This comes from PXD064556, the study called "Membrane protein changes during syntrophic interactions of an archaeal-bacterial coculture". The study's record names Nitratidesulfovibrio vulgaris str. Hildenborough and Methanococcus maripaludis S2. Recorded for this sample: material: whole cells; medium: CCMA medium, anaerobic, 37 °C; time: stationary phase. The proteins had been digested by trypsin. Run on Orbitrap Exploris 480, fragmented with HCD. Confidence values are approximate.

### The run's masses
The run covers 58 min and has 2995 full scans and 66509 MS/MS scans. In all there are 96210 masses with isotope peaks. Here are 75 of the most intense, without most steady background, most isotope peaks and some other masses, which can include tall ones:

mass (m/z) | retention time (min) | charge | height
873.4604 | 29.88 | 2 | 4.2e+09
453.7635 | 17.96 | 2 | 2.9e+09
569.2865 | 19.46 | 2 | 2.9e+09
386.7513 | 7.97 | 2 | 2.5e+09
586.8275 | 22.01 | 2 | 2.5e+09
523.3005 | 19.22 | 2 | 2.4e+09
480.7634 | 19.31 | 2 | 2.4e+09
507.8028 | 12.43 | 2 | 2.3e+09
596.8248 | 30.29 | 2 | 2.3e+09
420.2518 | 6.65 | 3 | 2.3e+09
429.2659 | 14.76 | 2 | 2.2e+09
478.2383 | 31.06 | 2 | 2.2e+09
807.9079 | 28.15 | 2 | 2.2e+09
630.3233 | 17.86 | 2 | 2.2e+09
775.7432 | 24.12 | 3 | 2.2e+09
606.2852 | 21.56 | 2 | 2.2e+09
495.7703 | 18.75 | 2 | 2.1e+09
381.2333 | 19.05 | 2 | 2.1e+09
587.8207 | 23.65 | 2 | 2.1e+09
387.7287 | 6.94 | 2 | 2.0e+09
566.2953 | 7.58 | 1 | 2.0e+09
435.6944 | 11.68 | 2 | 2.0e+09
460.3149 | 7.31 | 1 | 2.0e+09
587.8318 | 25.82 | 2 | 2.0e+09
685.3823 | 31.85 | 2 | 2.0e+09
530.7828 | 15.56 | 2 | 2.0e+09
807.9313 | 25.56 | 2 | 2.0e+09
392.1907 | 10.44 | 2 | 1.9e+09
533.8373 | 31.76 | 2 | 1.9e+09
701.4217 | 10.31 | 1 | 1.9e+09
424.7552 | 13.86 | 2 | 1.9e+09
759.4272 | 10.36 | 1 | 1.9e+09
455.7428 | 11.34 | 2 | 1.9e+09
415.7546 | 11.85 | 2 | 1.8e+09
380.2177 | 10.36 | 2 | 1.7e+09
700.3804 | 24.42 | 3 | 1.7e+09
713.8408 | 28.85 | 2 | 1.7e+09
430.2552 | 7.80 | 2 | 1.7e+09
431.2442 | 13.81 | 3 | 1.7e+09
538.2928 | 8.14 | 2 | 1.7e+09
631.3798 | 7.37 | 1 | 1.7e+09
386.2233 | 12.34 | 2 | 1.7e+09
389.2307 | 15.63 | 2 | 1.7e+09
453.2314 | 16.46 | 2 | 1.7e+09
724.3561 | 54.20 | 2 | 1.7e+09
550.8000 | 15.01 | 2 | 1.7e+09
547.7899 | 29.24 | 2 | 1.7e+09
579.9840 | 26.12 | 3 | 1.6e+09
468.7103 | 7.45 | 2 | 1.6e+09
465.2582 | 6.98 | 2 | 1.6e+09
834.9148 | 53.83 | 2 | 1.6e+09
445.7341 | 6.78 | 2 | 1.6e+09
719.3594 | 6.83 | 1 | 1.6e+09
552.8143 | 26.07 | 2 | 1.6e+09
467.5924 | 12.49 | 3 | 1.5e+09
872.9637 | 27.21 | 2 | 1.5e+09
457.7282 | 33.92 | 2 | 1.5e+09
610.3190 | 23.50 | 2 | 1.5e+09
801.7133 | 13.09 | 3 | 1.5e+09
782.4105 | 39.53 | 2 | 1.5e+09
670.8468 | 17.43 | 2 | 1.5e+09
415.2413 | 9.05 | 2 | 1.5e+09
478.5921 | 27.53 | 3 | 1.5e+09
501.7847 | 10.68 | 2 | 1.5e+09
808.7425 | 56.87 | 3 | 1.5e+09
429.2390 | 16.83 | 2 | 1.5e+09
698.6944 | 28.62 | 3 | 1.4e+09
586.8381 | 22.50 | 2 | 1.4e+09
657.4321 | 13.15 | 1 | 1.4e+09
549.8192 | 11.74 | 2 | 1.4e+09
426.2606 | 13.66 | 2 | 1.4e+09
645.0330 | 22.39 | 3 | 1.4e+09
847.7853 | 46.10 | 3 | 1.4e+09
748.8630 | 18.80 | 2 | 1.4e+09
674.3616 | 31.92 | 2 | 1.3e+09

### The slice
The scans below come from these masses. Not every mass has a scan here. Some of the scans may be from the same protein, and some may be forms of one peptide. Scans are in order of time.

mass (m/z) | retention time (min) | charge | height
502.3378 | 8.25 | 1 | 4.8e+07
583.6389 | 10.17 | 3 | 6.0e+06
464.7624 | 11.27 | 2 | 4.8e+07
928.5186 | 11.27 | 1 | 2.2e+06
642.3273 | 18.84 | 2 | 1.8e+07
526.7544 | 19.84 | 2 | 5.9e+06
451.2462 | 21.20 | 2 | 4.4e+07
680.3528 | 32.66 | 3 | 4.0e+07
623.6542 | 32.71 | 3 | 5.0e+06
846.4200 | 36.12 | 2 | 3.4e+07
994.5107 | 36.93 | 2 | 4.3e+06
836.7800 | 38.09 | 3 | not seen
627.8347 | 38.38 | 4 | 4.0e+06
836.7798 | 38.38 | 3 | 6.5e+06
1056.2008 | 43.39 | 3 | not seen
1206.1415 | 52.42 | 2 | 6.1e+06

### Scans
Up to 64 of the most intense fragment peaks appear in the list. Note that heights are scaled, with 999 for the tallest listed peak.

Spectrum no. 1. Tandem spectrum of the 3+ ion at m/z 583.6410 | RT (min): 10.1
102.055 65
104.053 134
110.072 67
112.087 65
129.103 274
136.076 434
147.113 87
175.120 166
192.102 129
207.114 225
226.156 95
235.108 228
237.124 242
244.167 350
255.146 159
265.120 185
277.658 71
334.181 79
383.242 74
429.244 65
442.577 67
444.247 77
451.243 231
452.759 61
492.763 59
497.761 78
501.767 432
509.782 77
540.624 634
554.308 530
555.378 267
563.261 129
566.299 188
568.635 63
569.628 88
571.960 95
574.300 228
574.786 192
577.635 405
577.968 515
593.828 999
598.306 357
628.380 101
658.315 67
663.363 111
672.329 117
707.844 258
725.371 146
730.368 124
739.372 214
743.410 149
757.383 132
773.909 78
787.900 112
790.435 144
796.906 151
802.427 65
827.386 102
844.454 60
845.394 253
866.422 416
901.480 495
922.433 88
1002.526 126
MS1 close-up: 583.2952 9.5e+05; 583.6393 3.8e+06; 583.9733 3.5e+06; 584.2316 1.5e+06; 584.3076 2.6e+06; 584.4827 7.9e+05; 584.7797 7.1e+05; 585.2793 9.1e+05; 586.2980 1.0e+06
Hits: none found

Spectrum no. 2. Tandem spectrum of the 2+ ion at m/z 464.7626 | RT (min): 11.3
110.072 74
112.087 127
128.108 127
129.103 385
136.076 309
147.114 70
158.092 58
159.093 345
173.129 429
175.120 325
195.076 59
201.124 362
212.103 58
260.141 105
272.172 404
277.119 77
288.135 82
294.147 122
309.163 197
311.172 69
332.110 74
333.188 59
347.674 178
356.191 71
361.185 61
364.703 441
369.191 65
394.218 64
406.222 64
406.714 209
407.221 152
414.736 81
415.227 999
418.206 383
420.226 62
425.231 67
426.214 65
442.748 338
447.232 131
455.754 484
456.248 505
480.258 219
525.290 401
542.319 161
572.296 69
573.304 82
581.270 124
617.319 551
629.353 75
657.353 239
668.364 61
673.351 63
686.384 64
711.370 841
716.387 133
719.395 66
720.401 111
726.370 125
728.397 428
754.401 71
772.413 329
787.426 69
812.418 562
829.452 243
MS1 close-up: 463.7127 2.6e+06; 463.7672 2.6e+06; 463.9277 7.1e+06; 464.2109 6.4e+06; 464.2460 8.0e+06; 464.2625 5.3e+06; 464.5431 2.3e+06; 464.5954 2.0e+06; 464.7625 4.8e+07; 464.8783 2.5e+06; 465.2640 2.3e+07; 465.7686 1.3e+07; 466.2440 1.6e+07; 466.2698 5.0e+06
Hits:
* VTWNRPR - 0.95
Fragment annotation: 415.227 = y6(2+), 711.370 = y5-NH3, 812.418 = y6-NH3, 456.248 = p-NH3(2+), 455.754 = p-H2O(2+), 364.703 = y5(2+), 173.129 = a2, 728.397 = y5, 272.172 = y2, 525.290 = y4-NH3, 201.124 = b2, 159.093 = Imm-W, 175.120 = y1, 829.452 = y6, 657.353 = b5, 406.714 = y6-NH3(2+), 542.319 = y4, 112.087 = Imm-R-NH3, 260.141 = internal-TW-CO, 288.135 = internal-TW, 629.353 = a5, 754.401 = b6, 356.191 = y5-NH3(2+), 369.191 = b3-H2O, 406.222 = y6-H2O(2+), 158.092 = y1-NH3
Further peaks fit a co-eluting peptide: NPVHFGTR [z=2] - 212.103 = b2, 311.172 = b3, 333.188 = y3, 480.258 = y4, 617.319 = y5, 716.387 = y6

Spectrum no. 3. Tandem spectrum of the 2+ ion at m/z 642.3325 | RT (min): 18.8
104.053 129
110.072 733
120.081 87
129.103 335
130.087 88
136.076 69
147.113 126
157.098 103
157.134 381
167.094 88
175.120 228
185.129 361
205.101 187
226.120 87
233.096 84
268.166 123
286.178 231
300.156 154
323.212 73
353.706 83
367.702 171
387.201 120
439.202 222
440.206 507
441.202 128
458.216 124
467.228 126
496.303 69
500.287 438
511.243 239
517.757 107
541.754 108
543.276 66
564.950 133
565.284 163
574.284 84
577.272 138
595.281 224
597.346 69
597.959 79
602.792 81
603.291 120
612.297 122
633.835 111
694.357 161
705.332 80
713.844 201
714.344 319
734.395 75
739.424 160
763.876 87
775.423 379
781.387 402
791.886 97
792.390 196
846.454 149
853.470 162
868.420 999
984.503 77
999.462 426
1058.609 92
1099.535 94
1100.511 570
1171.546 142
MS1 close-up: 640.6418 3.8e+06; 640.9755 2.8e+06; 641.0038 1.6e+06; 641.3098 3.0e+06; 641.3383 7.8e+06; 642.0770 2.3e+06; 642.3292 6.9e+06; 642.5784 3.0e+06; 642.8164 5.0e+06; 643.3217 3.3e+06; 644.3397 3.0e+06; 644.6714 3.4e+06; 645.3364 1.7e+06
Hits:
* ALDMNGSVALHR - 0.99
Fragment annotation: 110.072 = Imm-H, 157.134 = a2, 185.129 = b2, 175.120 = y1, 853.470 = y8, 739.424 = y7, 300.156 = b3, 104.053 = Imm-M, 541.754 = y10-NH3(2+), 1099.535 = y10, 984.503 = y9, 496.303 = y4
Further peaks fit a co-eluting peptide: RTEIPHANDTSFGVGHAPLSTTEK [z=4] - 147.113 = y1, 387.201 = b3, 500.287 = b4, 565.284 = y5, 734.395 = b6, 775.423 = y7

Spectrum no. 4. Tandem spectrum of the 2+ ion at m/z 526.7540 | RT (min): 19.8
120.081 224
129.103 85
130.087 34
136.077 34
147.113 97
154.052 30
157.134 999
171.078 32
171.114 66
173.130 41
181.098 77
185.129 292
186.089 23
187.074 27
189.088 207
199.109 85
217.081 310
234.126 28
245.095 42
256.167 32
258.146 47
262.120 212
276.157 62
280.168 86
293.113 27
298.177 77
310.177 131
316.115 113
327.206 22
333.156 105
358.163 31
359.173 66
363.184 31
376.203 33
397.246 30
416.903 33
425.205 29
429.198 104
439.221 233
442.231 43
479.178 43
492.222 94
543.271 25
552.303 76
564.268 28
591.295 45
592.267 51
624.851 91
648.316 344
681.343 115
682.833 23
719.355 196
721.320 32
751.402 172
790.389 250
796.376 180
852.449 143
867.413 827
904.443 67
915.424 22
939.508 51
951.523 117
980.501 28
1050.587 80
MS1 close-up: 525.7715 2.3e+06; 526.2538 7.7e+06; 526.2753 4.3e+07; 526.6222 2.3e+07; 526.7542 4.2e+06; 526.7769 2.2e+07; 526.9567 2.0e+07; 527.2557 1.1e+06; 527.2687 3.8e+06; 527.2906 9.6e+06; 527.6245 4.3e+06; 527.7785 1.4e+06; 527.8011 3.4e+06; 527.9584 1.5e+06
Hits: unidentified
Several fragments fit a peptide of similar m/z: AIADEIYEK [z=2] - 147.113 = y1, 185.129 = b2, 256.167 = b3, 276.157 = y2, 439.221 = y3, 552.303 = y4, 681.343 = y5, 796.376 = y6, 867.413 = y7

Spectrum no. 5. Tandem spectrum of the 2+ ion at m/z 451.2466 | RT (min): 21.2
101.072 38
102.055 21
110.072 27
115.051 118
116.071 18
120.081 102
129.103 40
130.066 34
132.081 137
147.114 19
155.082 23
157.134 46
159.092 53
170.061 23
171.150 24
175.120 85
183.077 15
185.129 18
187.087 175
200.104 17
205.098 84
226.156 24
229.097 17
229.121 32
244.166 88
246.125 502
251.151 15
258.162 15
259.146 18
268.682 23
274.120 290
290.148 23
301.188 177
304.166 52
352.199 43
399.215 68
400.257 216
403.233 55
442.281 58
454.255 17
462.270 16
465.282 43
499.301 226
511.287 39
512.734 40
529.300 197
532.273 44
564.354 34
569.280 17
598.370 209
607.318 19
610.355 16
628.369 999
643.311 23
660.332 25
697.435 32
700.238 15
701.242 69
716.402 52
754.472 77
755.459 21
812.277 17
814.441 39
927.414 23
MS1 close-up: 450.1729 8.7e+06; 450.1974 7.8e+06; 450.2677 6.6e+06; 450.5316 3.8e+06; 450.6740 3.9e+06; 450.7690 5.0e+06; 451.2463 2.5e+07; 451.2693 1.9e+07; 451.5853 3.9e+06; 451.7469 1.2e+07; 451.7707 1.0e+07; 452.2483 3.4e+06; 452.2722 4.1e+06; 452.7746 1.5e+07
Hits:
* SWVEVGPK - 0.99
Fragment annotation: 628.369 = y6, 246.125 = a2, 274.120 = b2, 400.257 = y4, 529.300 = y5, 301.188 = y3, 244.166 = y2, 399.215 = y7-NH3(2+), 159.092 = Imm-W, 129.103 = y1-H2O, 511.287 = y5-H2O, 814.441 = y7, 229.121 = internal-VE, 226.156 = y2-H2O, 155.082 = internal-GP, 102.055 = Imm-E, 147.114 = y1, 610.355 = y6-H2O
Further peaks fit a co-eluting peptide: FGVVGPVAR [z=2] - 175.120 = y1, 205.098 = b2, 304.166 = b3, 403.233 = b4, 442.281 = y4, 499.301 = y5, 598.370 = y6, 697.435 = y7

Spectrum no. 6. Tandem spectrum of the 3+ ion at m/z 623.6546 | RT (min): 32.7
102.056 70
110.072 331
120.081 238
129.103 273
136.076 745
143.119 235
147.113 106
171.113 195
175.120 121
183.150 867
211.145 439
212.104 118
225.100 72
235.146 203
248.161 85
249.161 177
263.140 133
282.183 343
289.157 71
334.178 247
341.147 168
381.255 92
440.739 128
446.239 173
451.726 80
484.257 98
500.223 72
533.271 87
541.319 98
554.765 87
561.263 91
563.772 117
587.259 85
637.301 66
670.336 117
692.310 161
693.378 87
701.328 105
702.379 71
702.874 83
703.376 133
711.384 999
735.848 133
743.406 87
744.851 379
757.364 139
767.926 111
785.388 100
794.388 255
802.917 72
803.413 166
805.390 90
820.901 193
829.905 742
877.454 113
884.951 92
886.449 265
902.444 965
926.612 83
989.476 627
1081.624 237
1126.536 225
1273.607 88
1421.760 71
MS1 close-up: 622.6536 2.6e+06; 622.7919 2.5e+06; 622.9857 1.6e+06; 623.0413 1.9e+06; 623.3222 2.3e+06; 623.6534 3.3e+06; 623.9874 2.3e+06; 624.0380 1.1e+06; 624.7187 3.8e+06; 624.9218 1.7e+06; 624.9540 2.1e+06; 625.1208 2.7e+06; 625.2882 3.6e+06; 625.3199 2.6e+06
Hits:
* PLAVSGAFHSPLMDEAAR - 0.99
Fragment annotation: 902.444 = y8, 183.150 = a2, 829.905 = y16(2+), 989.476 = y9, 211.145 = b2, 744.851 = y14(2+), 282.183 = b3, 110.072 = Imm-H, 886.449 = y17(2+), 794.388 = y15(2+), 120.081 = Imm-F, 143.119 = internal-AV-CO, 1126.536 = y10, 171.113 = internal-AV, 820.901 = y16-H2O(2+), 446.239 = y4, 692.310 = y6, 735.848 = y14-H2O(2+), 440.739 = b9(2+), 175.120 = y1, 563.772 = y10(2+), 701.328 = y13(2+), 785.388 = y15-H2O(2+), 484.257 = b10(2+), 381.255 = b4, 561.263 = y5, 805.390 = y7, 1273.607 = y11, 554.765 = y10-H2O(2+), 743.406 = b8, 451.726 = y8(2+), 225.100 = internal-HS, 102.056 = Imm-E, 637.301 = y11(2+)

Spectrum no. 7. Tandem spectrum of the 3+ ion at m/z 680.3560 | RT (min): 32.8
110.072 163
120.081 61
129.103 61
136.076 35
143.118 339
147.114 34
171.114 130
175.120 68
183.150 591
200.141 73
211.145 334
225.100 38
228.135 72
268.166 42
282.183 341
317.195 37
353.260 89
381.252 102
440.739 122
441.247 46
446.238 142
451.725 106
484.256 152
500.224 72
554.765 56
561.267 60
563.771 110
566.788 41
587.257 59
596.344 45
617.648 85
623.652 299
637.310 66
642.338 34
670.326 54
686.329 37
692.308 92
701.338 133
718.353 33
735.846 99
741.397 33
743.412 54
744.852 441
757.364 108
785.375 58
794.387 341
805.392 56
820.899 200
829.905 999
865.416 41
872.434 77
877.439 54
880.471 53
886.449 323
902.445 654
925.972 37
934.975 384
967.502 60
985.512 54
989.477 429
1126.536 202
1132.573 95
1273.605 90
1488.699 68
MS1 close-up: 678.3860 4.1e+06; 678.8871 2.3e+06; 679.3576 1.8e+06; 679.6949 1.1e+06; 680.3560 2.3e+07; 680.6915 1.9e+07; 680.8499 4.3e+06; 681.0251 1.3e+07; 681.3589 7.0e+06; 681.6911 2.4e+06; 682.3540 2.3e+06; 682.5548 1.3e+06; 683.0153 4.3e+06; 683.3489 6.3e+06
Relative to scan 6, this peptide measures about 170.10 Da heavier. The peaks in common include that scan's y10(2+), y11, y11(2+), y13(2+), y14(2+), y15(2+), y16(2+) and y17(2+). Moved by the same mass: that scan's b2 to 381.252 (b4 here).
Hits:
* AVPLAVSGAFHSPLMDEAAR - 0.99
Fragment annotation: 829.905 = y16(2+), 902.445 = y8, 183.150 = internal-PL-CO, 744.852 = y14(2+), 989.477 = y9, 934.975 = y18(2+), 794.387 = y15(2+), 282.183 = internal-PLA, 143.118 = a2, 211.145 = internal-PL, 886.449 = y17(2+), 623.652 = y18(3+), 1126.536 = y10, 820.899 = y16-H2O(2+), 110.072 = Imm-H, 446.238 = y4, 701.338 = y13(2+), 171.114 = b2, 563.771 = y10(2+), 451.725 = y8(2+), 381.252 = b4, 735.846 = y14-H2O(2+), 692.308 = y6, 1273.605 = y11, 175.120 = y1, 1488.699 = y14, 637.310 = y11(2+), 120.081 = Imm-F, 561.267 = y5, 785.375 = y15-H2O(2+), 554.765 = y10-H2O(2+), 805.392 = y7, 877.439 = y17-H2O(2+), 268.166 = b3, 225.100 = internal-HS, 317.195 = y3, 925.972 = y18-H2O(2+)

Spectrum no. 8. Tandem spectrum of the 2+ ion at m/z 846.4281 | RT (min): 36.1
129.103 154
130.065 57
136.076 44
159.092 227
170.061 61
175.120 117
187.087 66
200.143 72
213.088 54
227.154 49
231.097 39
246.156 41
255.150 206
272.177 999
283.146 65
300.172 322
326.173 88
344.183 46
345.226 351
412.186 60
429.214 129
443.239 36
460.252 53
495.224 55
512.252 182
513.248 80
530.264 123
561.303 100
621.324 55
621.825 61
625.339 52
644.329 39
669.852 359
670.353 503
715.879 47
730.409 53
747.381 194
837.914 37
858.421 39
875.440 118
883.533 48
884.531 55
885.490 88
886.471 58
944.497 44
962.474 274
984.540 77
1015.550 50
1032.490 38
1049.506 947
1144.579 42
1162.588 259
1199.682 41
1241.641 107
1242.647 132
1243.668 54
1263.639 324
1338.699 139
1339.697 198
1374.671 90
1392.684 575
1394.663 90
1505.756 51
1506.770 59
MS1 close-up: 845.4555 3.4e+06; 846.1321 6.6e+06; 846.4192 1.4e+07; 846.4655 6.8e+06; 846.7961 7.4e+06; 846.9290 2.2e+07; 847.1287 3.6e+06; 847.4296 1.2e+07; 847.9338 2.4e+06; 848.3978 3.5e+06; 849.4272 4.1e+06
Hits:
* WIETISSQWTDGIR - 0.99
Fragment annotation: 272.177 = a2, 1049.506 = y9, 1392.684 = y12, 345.226 = y3, 1263.639 = y11, 300.172 = b2, 962.474 = y8, 1162.588 = y10, 159.092 = Imm-W, 747.381 = y6, 512.252 = b4-H2O, 429.214 = b3, 530.264 = b4, 875.440 = y7, 175.120 = y1, 561.303 = y5, 1374.671 = y12-H2O, 326.173 = internal-IET-H2O, 1506.770 = y13 13C, 213.088 = internal-ET-H2O, 460.252 = y4, 625.339 = b5-H2O, 1505.756 = y13, 344.183 = internal-IET, 1144.579 = y10-H2O, 231.097 = internal-ET, 858.421 = y7-NH3, 837.914 = p-NH3(2+)
Further peaks fit a co-eluting peptide: IQKGDETLVLTPPEAVDLELEAR [z=3] - 246.156 = y2, 730.409 = y6, 984.540 = b9, 1015.550 = y9, 1241.641 = y11, 1338.699 = y12

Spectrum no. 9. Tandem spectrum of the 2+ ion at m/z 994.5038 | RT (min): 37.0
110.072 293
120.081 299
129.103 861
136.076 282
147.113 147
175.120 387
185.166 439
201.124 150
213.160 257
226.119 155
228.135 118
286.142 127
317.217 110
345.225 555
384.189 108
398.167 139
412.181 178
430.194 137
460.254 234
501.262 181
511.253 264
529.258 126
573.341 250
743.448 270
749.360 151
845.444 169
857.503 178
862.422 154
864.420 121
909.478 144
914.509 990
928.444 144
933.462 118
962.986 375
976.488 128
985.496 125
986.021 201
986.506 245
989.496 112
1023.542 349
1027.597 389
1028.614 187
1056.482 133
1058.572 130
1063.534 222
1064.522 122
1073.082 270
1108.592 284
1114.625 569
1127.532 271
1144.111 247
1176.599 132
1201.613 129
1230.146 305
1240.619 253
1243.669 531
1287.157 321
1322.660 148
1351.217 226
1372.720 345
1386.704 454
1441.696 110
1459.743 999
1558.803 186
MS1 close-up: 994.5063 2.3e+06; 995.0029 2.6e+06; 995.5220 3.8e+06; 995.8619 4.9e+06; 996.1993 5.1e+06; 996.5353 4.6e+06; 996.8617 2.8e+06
Hits:
* LGDGSVSEESLGNGLLDGLR - 0.99
Fragment annotation: 1459.743 = y14, 914.509 = y9, 1114.625 = y11, 345.225 = y3, 1243.669 = y12, 1027.597 = y10, 175.120 = y1, 1372.720 = y13, 743.448 = y7, 511.253 = b6-H2O, 573.341 = y5, 460.254 = y4, 1558.803 = y15, 412.181 = b5-H2O, 201.124 = internal-SL, 430.194 = b5, 1056.482 = b11-H2O, 286.142 = b3, 529.258 = b6, 985.496 = p-H2O(2+)

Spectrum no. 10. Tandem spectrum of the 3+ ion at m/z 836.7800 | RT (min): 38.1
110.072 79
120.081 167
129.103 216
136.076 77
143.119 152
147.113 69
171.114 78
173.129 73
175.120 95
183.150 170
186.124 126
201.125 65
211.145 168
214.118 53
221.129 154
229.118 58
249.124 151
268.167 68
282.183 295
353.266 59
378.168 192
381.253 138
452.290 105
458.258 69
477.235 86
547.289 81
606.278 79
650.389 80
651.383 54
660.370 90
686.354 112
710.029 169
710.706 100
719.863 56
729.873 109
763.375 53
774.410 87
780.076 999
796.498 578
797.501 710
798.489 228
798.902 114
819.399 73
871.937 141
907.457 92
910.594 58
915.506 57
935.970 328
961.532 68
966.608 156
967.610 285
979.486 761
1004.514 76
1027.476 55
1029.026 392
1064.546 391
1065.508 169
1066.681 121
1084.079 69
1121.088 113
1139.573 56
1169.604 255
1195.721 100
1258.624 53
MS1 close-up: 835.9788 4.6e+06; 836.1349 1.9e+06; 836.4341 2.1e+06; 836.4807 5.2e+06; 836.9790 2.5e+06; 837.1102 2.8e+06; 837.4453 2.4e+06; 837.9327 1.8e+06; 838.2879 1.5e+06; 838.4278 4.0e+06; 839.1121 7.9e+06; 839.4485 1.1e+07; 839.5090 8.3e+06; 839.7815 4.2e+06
Compared with scan 7, the neutral mass is about 469.27 Da heavier. The peaks in common include that scan's b2, b3, b4 and y1. Shifted by that mass, divided by the ion's charge: that scan's y4 to 915.506 (y8 here), y8(2+) to 686.354 (y12(2+) here), y11(2+) to 871.937 (y15(2+) here), y13(2+) to 935.970 (y17(2+) here), y14(2+) to 979.486 (y18(2+) here).
Hits:
* AVPLAVSGAFHSPLMDEAARELAR - 0.99
Fragment annotation: 780.076 = y22(3+), 979.486 = y18(2+), 1029.026 = y19(2+), 1064.546 = y20(2+), 935.970 = y17(2+), 282.183 = internal-PLA, 1169.604 = y22(2+), 120.081 = Imm-F, 143.119 = a2, 871.937 = y15(2+), 381.253 = b4, 1121.088 = y21(2+), 686.354 = y12(2+), 729.873 = y13(2+), 452.290 = b5, 175.120 = y1, 907.457 = y16(2+), 110.072 = Imm-H, 171.114 = b2, 458.258 = y8(2+), 268.167 = b3, 915.506 = y8
Further peaks fit a co-eluting peptide: TFEVEVGIPPASALIK [z=2] - 147.113 = y1, 249.124 = b2, 378.168 = b3, 477.235 = b4, 606.278 = b5, 796.498 = y8, 966.608 = y10

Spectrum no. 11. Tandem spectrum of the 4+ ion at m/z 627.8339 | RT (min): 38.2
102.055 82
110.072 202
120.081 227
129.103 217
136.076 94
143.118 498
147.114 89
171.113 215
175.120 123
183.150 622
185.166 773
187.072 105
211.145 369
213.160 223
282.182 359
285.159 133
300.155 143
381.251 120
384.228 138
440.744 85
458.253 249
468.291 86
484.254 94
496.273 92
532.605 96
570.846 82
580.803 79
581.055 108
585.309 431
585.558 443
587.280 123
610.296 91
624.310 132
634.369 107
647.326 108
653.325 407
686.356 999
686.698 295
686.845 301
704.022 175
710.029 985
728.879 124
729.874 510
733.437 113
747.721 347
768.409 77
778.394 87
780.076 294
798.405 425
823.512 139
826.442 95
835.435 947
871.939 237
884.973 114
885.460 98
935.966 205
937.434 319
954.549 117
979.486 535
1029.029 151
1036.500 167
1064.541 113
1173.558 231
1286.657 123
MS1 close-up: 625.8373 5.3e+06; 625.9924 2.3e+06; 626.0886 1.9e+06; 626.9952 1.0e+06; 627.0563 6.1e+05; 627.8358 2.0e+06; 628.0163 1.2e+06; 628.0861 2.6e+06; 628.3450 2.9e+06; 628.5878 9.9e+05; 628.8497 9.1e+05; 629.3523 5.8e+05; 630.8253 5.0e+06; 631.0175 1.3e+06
Same neutral mass as scan 10, in a different charge state and at about the same time. Shared peaks include scan 10's y12(2+), y13(2+), y15(2+), y17(2+), y18(2+), y19(2+), y20(2+) and y22(3+).
Hits:
* AVPLAVSGAFHSPLMDEAARELAR - 0.99
Fragment annotation: 686.356 = y12(2+), 710.029 = y20(3+), 183.150 = internal-PL-CO, 979.486 = y18(2+), 729.874 = y13(2+), 143.118 = a2, 585.558 = y22(4+) 13C, 585.309 = y22(4+), 798.405 = y14(2+), 653.325 = y18(3+), 211.145 = internal-PL, 282.182 = internal-PLA, 747.721 = y21(3+), 780.076 = y22(3+), 458.253 = y8(2+), 871.939 = y15(2+), 120.081 = Imm-F, 171.113 = b2, 935.966 = y17(2+), 110.072 = Imm-H, 1029.029 = y19(2+), 624.310 = y17(3+), 175.120 = y1, 381.251 = b4, 1064.541 = y20(2+), 532.605 = y14(3+), 102.055 = Imm-E

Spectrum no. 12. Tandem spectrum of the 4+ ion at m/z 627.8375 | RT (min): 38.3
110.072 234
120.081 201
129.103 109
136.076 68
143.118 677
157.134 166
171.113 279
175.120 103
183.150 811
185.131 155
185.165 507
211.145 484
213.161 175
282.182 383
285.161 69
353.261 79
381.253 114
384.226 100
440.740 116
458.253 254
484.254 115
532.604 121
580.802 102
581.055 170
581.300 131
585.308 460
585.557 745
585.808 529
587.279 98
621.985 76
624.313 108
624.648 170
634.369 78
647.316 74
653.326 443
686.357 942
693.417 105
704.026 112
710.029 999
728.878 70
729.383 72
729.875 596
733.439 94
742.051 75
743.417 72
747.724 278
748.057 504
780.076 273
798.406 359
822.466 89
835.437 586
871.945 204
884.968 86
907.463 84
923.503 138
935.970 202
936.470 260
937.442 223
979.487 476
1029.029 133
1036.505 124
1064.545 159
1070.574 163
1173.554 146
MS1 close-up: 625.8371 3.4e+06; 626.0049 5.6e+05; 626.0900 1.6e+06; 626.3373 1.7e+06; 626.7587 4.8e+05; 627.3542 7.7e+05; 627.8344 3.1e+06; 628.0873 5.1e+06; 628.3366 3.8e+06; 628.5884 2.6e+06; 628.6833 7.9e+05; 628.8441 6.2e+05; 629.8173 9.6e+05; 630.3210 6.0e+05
The same neutral mass as scan 10, in a different charge state and at about the same time. The peaks in common include scan 10's y13(2+), y15(2+), y16(2+), y17(2+), y18(2+), y19(2+), y20(2+) and y22(3+).
Hits:
* AVPLAVSGAFHSPLMDEAARELAR - 0.99
Fragment annotation: 710.029 = y20(3+), 686.357 = y12(2+), 183.150 = internal-PL-CO, 585.557 = y22(4+) 13C, 143.118 = a2, 729.875 = y13(2+), 585.808 = y22(4+) 13C2, 748.057 = y21(3+) 13C, 211.145 = internal-PL, 979.487 = y18(2+), 585.308 = y22(4+), 653.326 = y18(3+), 282.182 = internal-PLA, 798.406 = y14(2+), 171.113 = b2, 747.724 = y21(3+), 780.076 = y22(3+), 936.470 = y17(2+) 13C, 458.253 = y8(2+), 110.072 = Imm-H, 871.945 = y15(2+), 935.970 = y17(2+), 120.081 = Imm-F, 624.648 = y17(3+) 13C, 157.134 = internal-LA-CO, 1064.545 = y20(2+), 185.131 = internal-LA, 1029.029 = y19(2+), 532.604 = y14(3+), 381.253 = b4, 624.313 = y17(3+), 175.120 = y1, 907.463 = y16(2+)

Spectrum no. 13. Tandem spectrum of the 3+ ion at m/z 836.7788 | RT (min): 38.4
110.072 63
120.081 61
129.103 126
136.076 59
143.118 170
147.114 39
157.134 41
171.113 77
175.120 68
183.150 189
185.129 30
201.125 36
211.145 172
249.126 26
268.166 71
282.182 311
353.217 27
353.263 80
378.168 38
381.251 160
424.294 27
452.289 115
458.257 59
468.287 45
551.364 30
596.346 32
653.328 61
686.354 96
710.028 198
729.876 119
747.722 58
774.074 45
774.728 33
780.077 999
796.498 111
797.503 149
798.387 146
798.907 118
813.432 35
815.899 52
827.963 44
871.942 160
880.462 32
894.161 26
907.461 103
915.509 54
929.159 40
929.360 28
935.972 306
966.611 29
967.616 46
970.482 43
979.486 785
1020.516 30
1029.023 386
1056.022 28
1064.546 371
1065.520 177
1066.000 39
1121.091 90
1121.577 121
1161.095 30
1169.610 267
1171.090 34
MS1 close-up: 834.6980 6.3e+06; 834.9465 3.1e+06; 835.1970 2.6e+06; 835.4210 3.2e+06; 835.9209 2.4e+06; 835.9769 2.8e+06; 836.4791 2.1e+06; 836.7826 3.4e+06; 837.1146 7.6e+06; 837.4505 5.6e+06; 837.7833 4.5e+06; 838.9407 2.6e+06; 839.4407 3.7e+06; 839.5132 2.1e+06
Same precursor as scan 10 and at about the same time. Recurring here: scan 10's y16(2+), y17(2+), y18(2+), y19(2+), y20(2+), y21(2+), y22(2+) and y22(3+).
Hits:
* AVPLAVSGAFHSPLMDEAARELAR - 0.99
Fragment annotation: 780.077 = y22(3+), 979.486 = y18(2+), 1029.023 = y19(2+), 1064.546 = y20(2+), 282.182 = internal-PLA, 935.972 = y17(2+), 1169.610 = y22(2+), 183.150 = internal-PL-CO, 211.145 = internal-PL, 143.118 = a2, 381.251 = b4, 871.942 = y15(2+), 729.876 = y13(2+), 452.289 = b5, 907.461 = y16(2+), 686.354 = y12(2+), 1121.091 = y21(2+), 171.113 = b2, 268.166 = b3, 175.120 = y1, 110.072 = Imm-H, 120.081 = Imm-F, 458.257 = y8(2+), 747.722 = y21(3+), 915.509 = y8, 468.287 = internal-PLAVS, 970.482 = y18-H2O(2+), 157.134 = internal-LA-CO, 551.364 = b6, 185.129 = internal-LA, 1020.516 = y19-NH3(2+), 1161.095 = y22-NH3(2+), 1056.022 = y20-NH3(2+), 424.294 = a5

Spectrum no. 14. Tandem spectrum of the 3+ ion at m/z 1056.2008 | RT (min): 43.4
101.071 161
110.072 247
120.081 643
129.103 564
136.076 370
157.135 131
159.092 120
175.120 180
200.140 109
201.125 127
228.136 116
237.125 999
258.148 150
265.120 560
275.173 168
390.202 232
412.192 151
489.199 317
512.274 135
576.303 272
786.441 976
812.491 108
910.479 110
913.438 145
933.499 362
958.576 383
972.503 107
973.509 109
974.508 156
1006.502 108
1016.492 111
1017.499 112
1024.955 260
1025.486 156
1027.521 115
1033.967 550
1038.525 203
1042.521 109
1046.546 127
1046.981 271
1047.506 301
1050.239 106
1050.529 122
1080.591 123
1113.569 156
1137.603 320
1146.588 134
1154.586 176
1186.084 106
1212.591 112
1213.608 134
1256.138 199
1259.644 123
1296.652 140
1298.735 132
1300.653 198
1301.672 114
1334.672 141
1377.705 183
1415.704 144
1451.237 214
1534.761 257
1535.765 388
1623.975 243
Hits:
* TYFSGVSTLGVHSLATEDYGFFPLSVDQK isolated at M+1 - 0.90
Fragment annotation: 237.125 = a2, 786.441 = y7, 120.081 = Imm-F, 129.103 = y1-H2O, 265.120 = b2, 136.076 = Imm-Y, 933.499 = y8, 1137.603 = y10, 576.303 = y5, 110.072 = Imm-H, 390.202 = y3, 1451.237 = y27(2+), 1256.138 = y23(2+), 1300.653 = y11, 1377.705 = y26(2+), 275.173 = y2, 101.071 = Imm-Q, 412.192 = b3, 258.148 = y2-NH3, 1415.704 = y12, 1296.652 = y24-H2O(2+), 512.274 = internal-PLSVD, 201.125 = internal-SL, 1080.591 = y9, 1027.521 = y18(2+), 1212.591 = y22(2+)

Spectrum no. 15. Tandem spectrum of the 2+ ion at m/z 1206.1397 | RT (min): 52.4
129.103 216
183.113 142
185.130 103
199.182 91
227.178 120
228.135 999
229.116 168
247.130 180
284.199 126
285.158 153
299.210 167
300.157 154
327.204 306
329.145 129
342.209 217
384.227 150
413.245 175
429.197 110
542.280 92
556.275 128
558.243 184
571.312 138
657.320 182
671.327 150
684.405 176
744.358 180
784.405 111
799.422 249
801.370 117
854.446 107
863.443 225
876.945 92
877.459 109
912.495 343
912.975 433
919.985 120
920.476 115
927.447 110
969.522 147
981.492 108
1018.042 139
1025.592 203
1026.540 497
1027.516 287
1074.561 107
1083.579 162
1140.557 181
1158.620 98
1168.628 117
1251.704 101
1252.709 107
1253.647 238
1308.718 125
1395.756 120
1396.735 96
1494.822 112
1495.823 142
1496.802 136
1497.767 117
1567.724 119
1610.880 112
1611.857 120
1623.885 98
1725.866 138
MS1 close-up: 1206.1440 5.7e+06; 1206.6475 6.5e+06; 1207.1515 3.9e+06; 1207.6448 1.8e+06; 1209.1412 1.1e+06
Hits:
* GAVVGGDTSGPEILKIEEALDLID - 0.99
Fragment annotation: 228.135 = b3, 1026.540 = b21(2+), 327.204 = b4, 1253.647 = b14, 657.320 = b8, 1140.557 = b13, 247.130 = y2, 744.358 = b9, 413.245 = internal-ALDL, 229.116 = y2-H2O, 299.210 = a4, 1083.579 = y21-H2O(2+), 300.157 = internal-ALD, 384.227 = b5, 1495.823 = y13-H2O, 1496.802 = y13-NH3, 329.145 = internal-VGGD, 556.275 = b7, 919.985 = y17-NH3(2+), 227.178 = internal-IL, 1168.628 = y23-H2O(2+), 801.370 = b10, 1610.880 = y14, 1494.822 = b16, 429.197 = internal-EALD, 1074.561 = b22-NH3(2+), 185.130 = internal-AL, 1623.885 = b17, 1158.620 = y10, 876.945 = b18(2+), 199.182 = internal-IL-CO

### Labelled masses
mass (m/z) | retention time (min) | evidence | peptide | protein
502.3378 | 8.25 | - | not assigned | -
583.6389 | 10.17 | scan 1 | not assigned | -
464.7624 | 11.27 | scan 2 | VTWNRPR | fabD
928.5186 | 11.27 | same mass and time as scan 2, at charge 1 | VTWNRPR | fabD
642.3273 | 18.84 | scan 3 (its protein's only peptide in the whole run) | ALDMNGSVALHR | Universal stress protein family (Q72EN5) (rests on one peptide)
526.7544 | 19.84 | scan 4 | not assigned | -
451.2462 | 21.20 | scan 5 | SWVEVGPK | fabD
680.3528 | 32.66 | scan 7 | AVPLAVSGAFHSPLMDEAAR | fabD
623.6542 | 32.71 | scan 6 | PLAVSGAFHSPLMDEAAR | fabD
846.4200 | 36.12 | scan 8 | WIETISSQWTDGIR | fabD
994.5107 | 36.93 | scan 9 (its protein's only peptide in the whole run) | LGDGSVSEESLGNGLLDGLR | Uncharacterized protein (A0A0H3A529) (rests on one peptide)
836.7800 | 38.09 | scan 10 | AVPLAVSGAFHSPLMDEAARELAR | fabD
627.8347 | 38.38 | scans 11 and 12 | AVPLAVSGAFHSPLMDEAARELAR | fabD
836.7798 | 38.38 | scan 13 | AVPLAVSGAFHSPLMDEAARELAR | fabD
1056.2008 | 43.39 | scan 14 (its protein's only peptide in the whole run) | TYFSGVSTLGVHSLATEDYGFFPLSVDQK isolated at M+1 | eif6 (rests on one peptide)
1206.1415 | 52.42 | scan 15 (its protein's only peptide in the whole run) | GAVVGGDTSGPEILKIEEALDLID | eif6 (rests on one peptide)

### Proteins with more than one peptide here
- Scans 2, 5, 6, 7, 8, 10, 11, 12 and 13: 6 peptides of Malonyl CoA-acyl carrier protein transacylase (fabD, Q72CN4, Nitratidesulfovibrio vulgaris). These scans cover residues 193-216, 221-227 and 259-280 of its 317 residues.
- Scans 14 and 15: 2 peptides of Translation initiation factor 6 (eif6, Q6M156, Methanococcus maripaludis). These scans cover residues 5-33 and 204-227 of its 227 residues.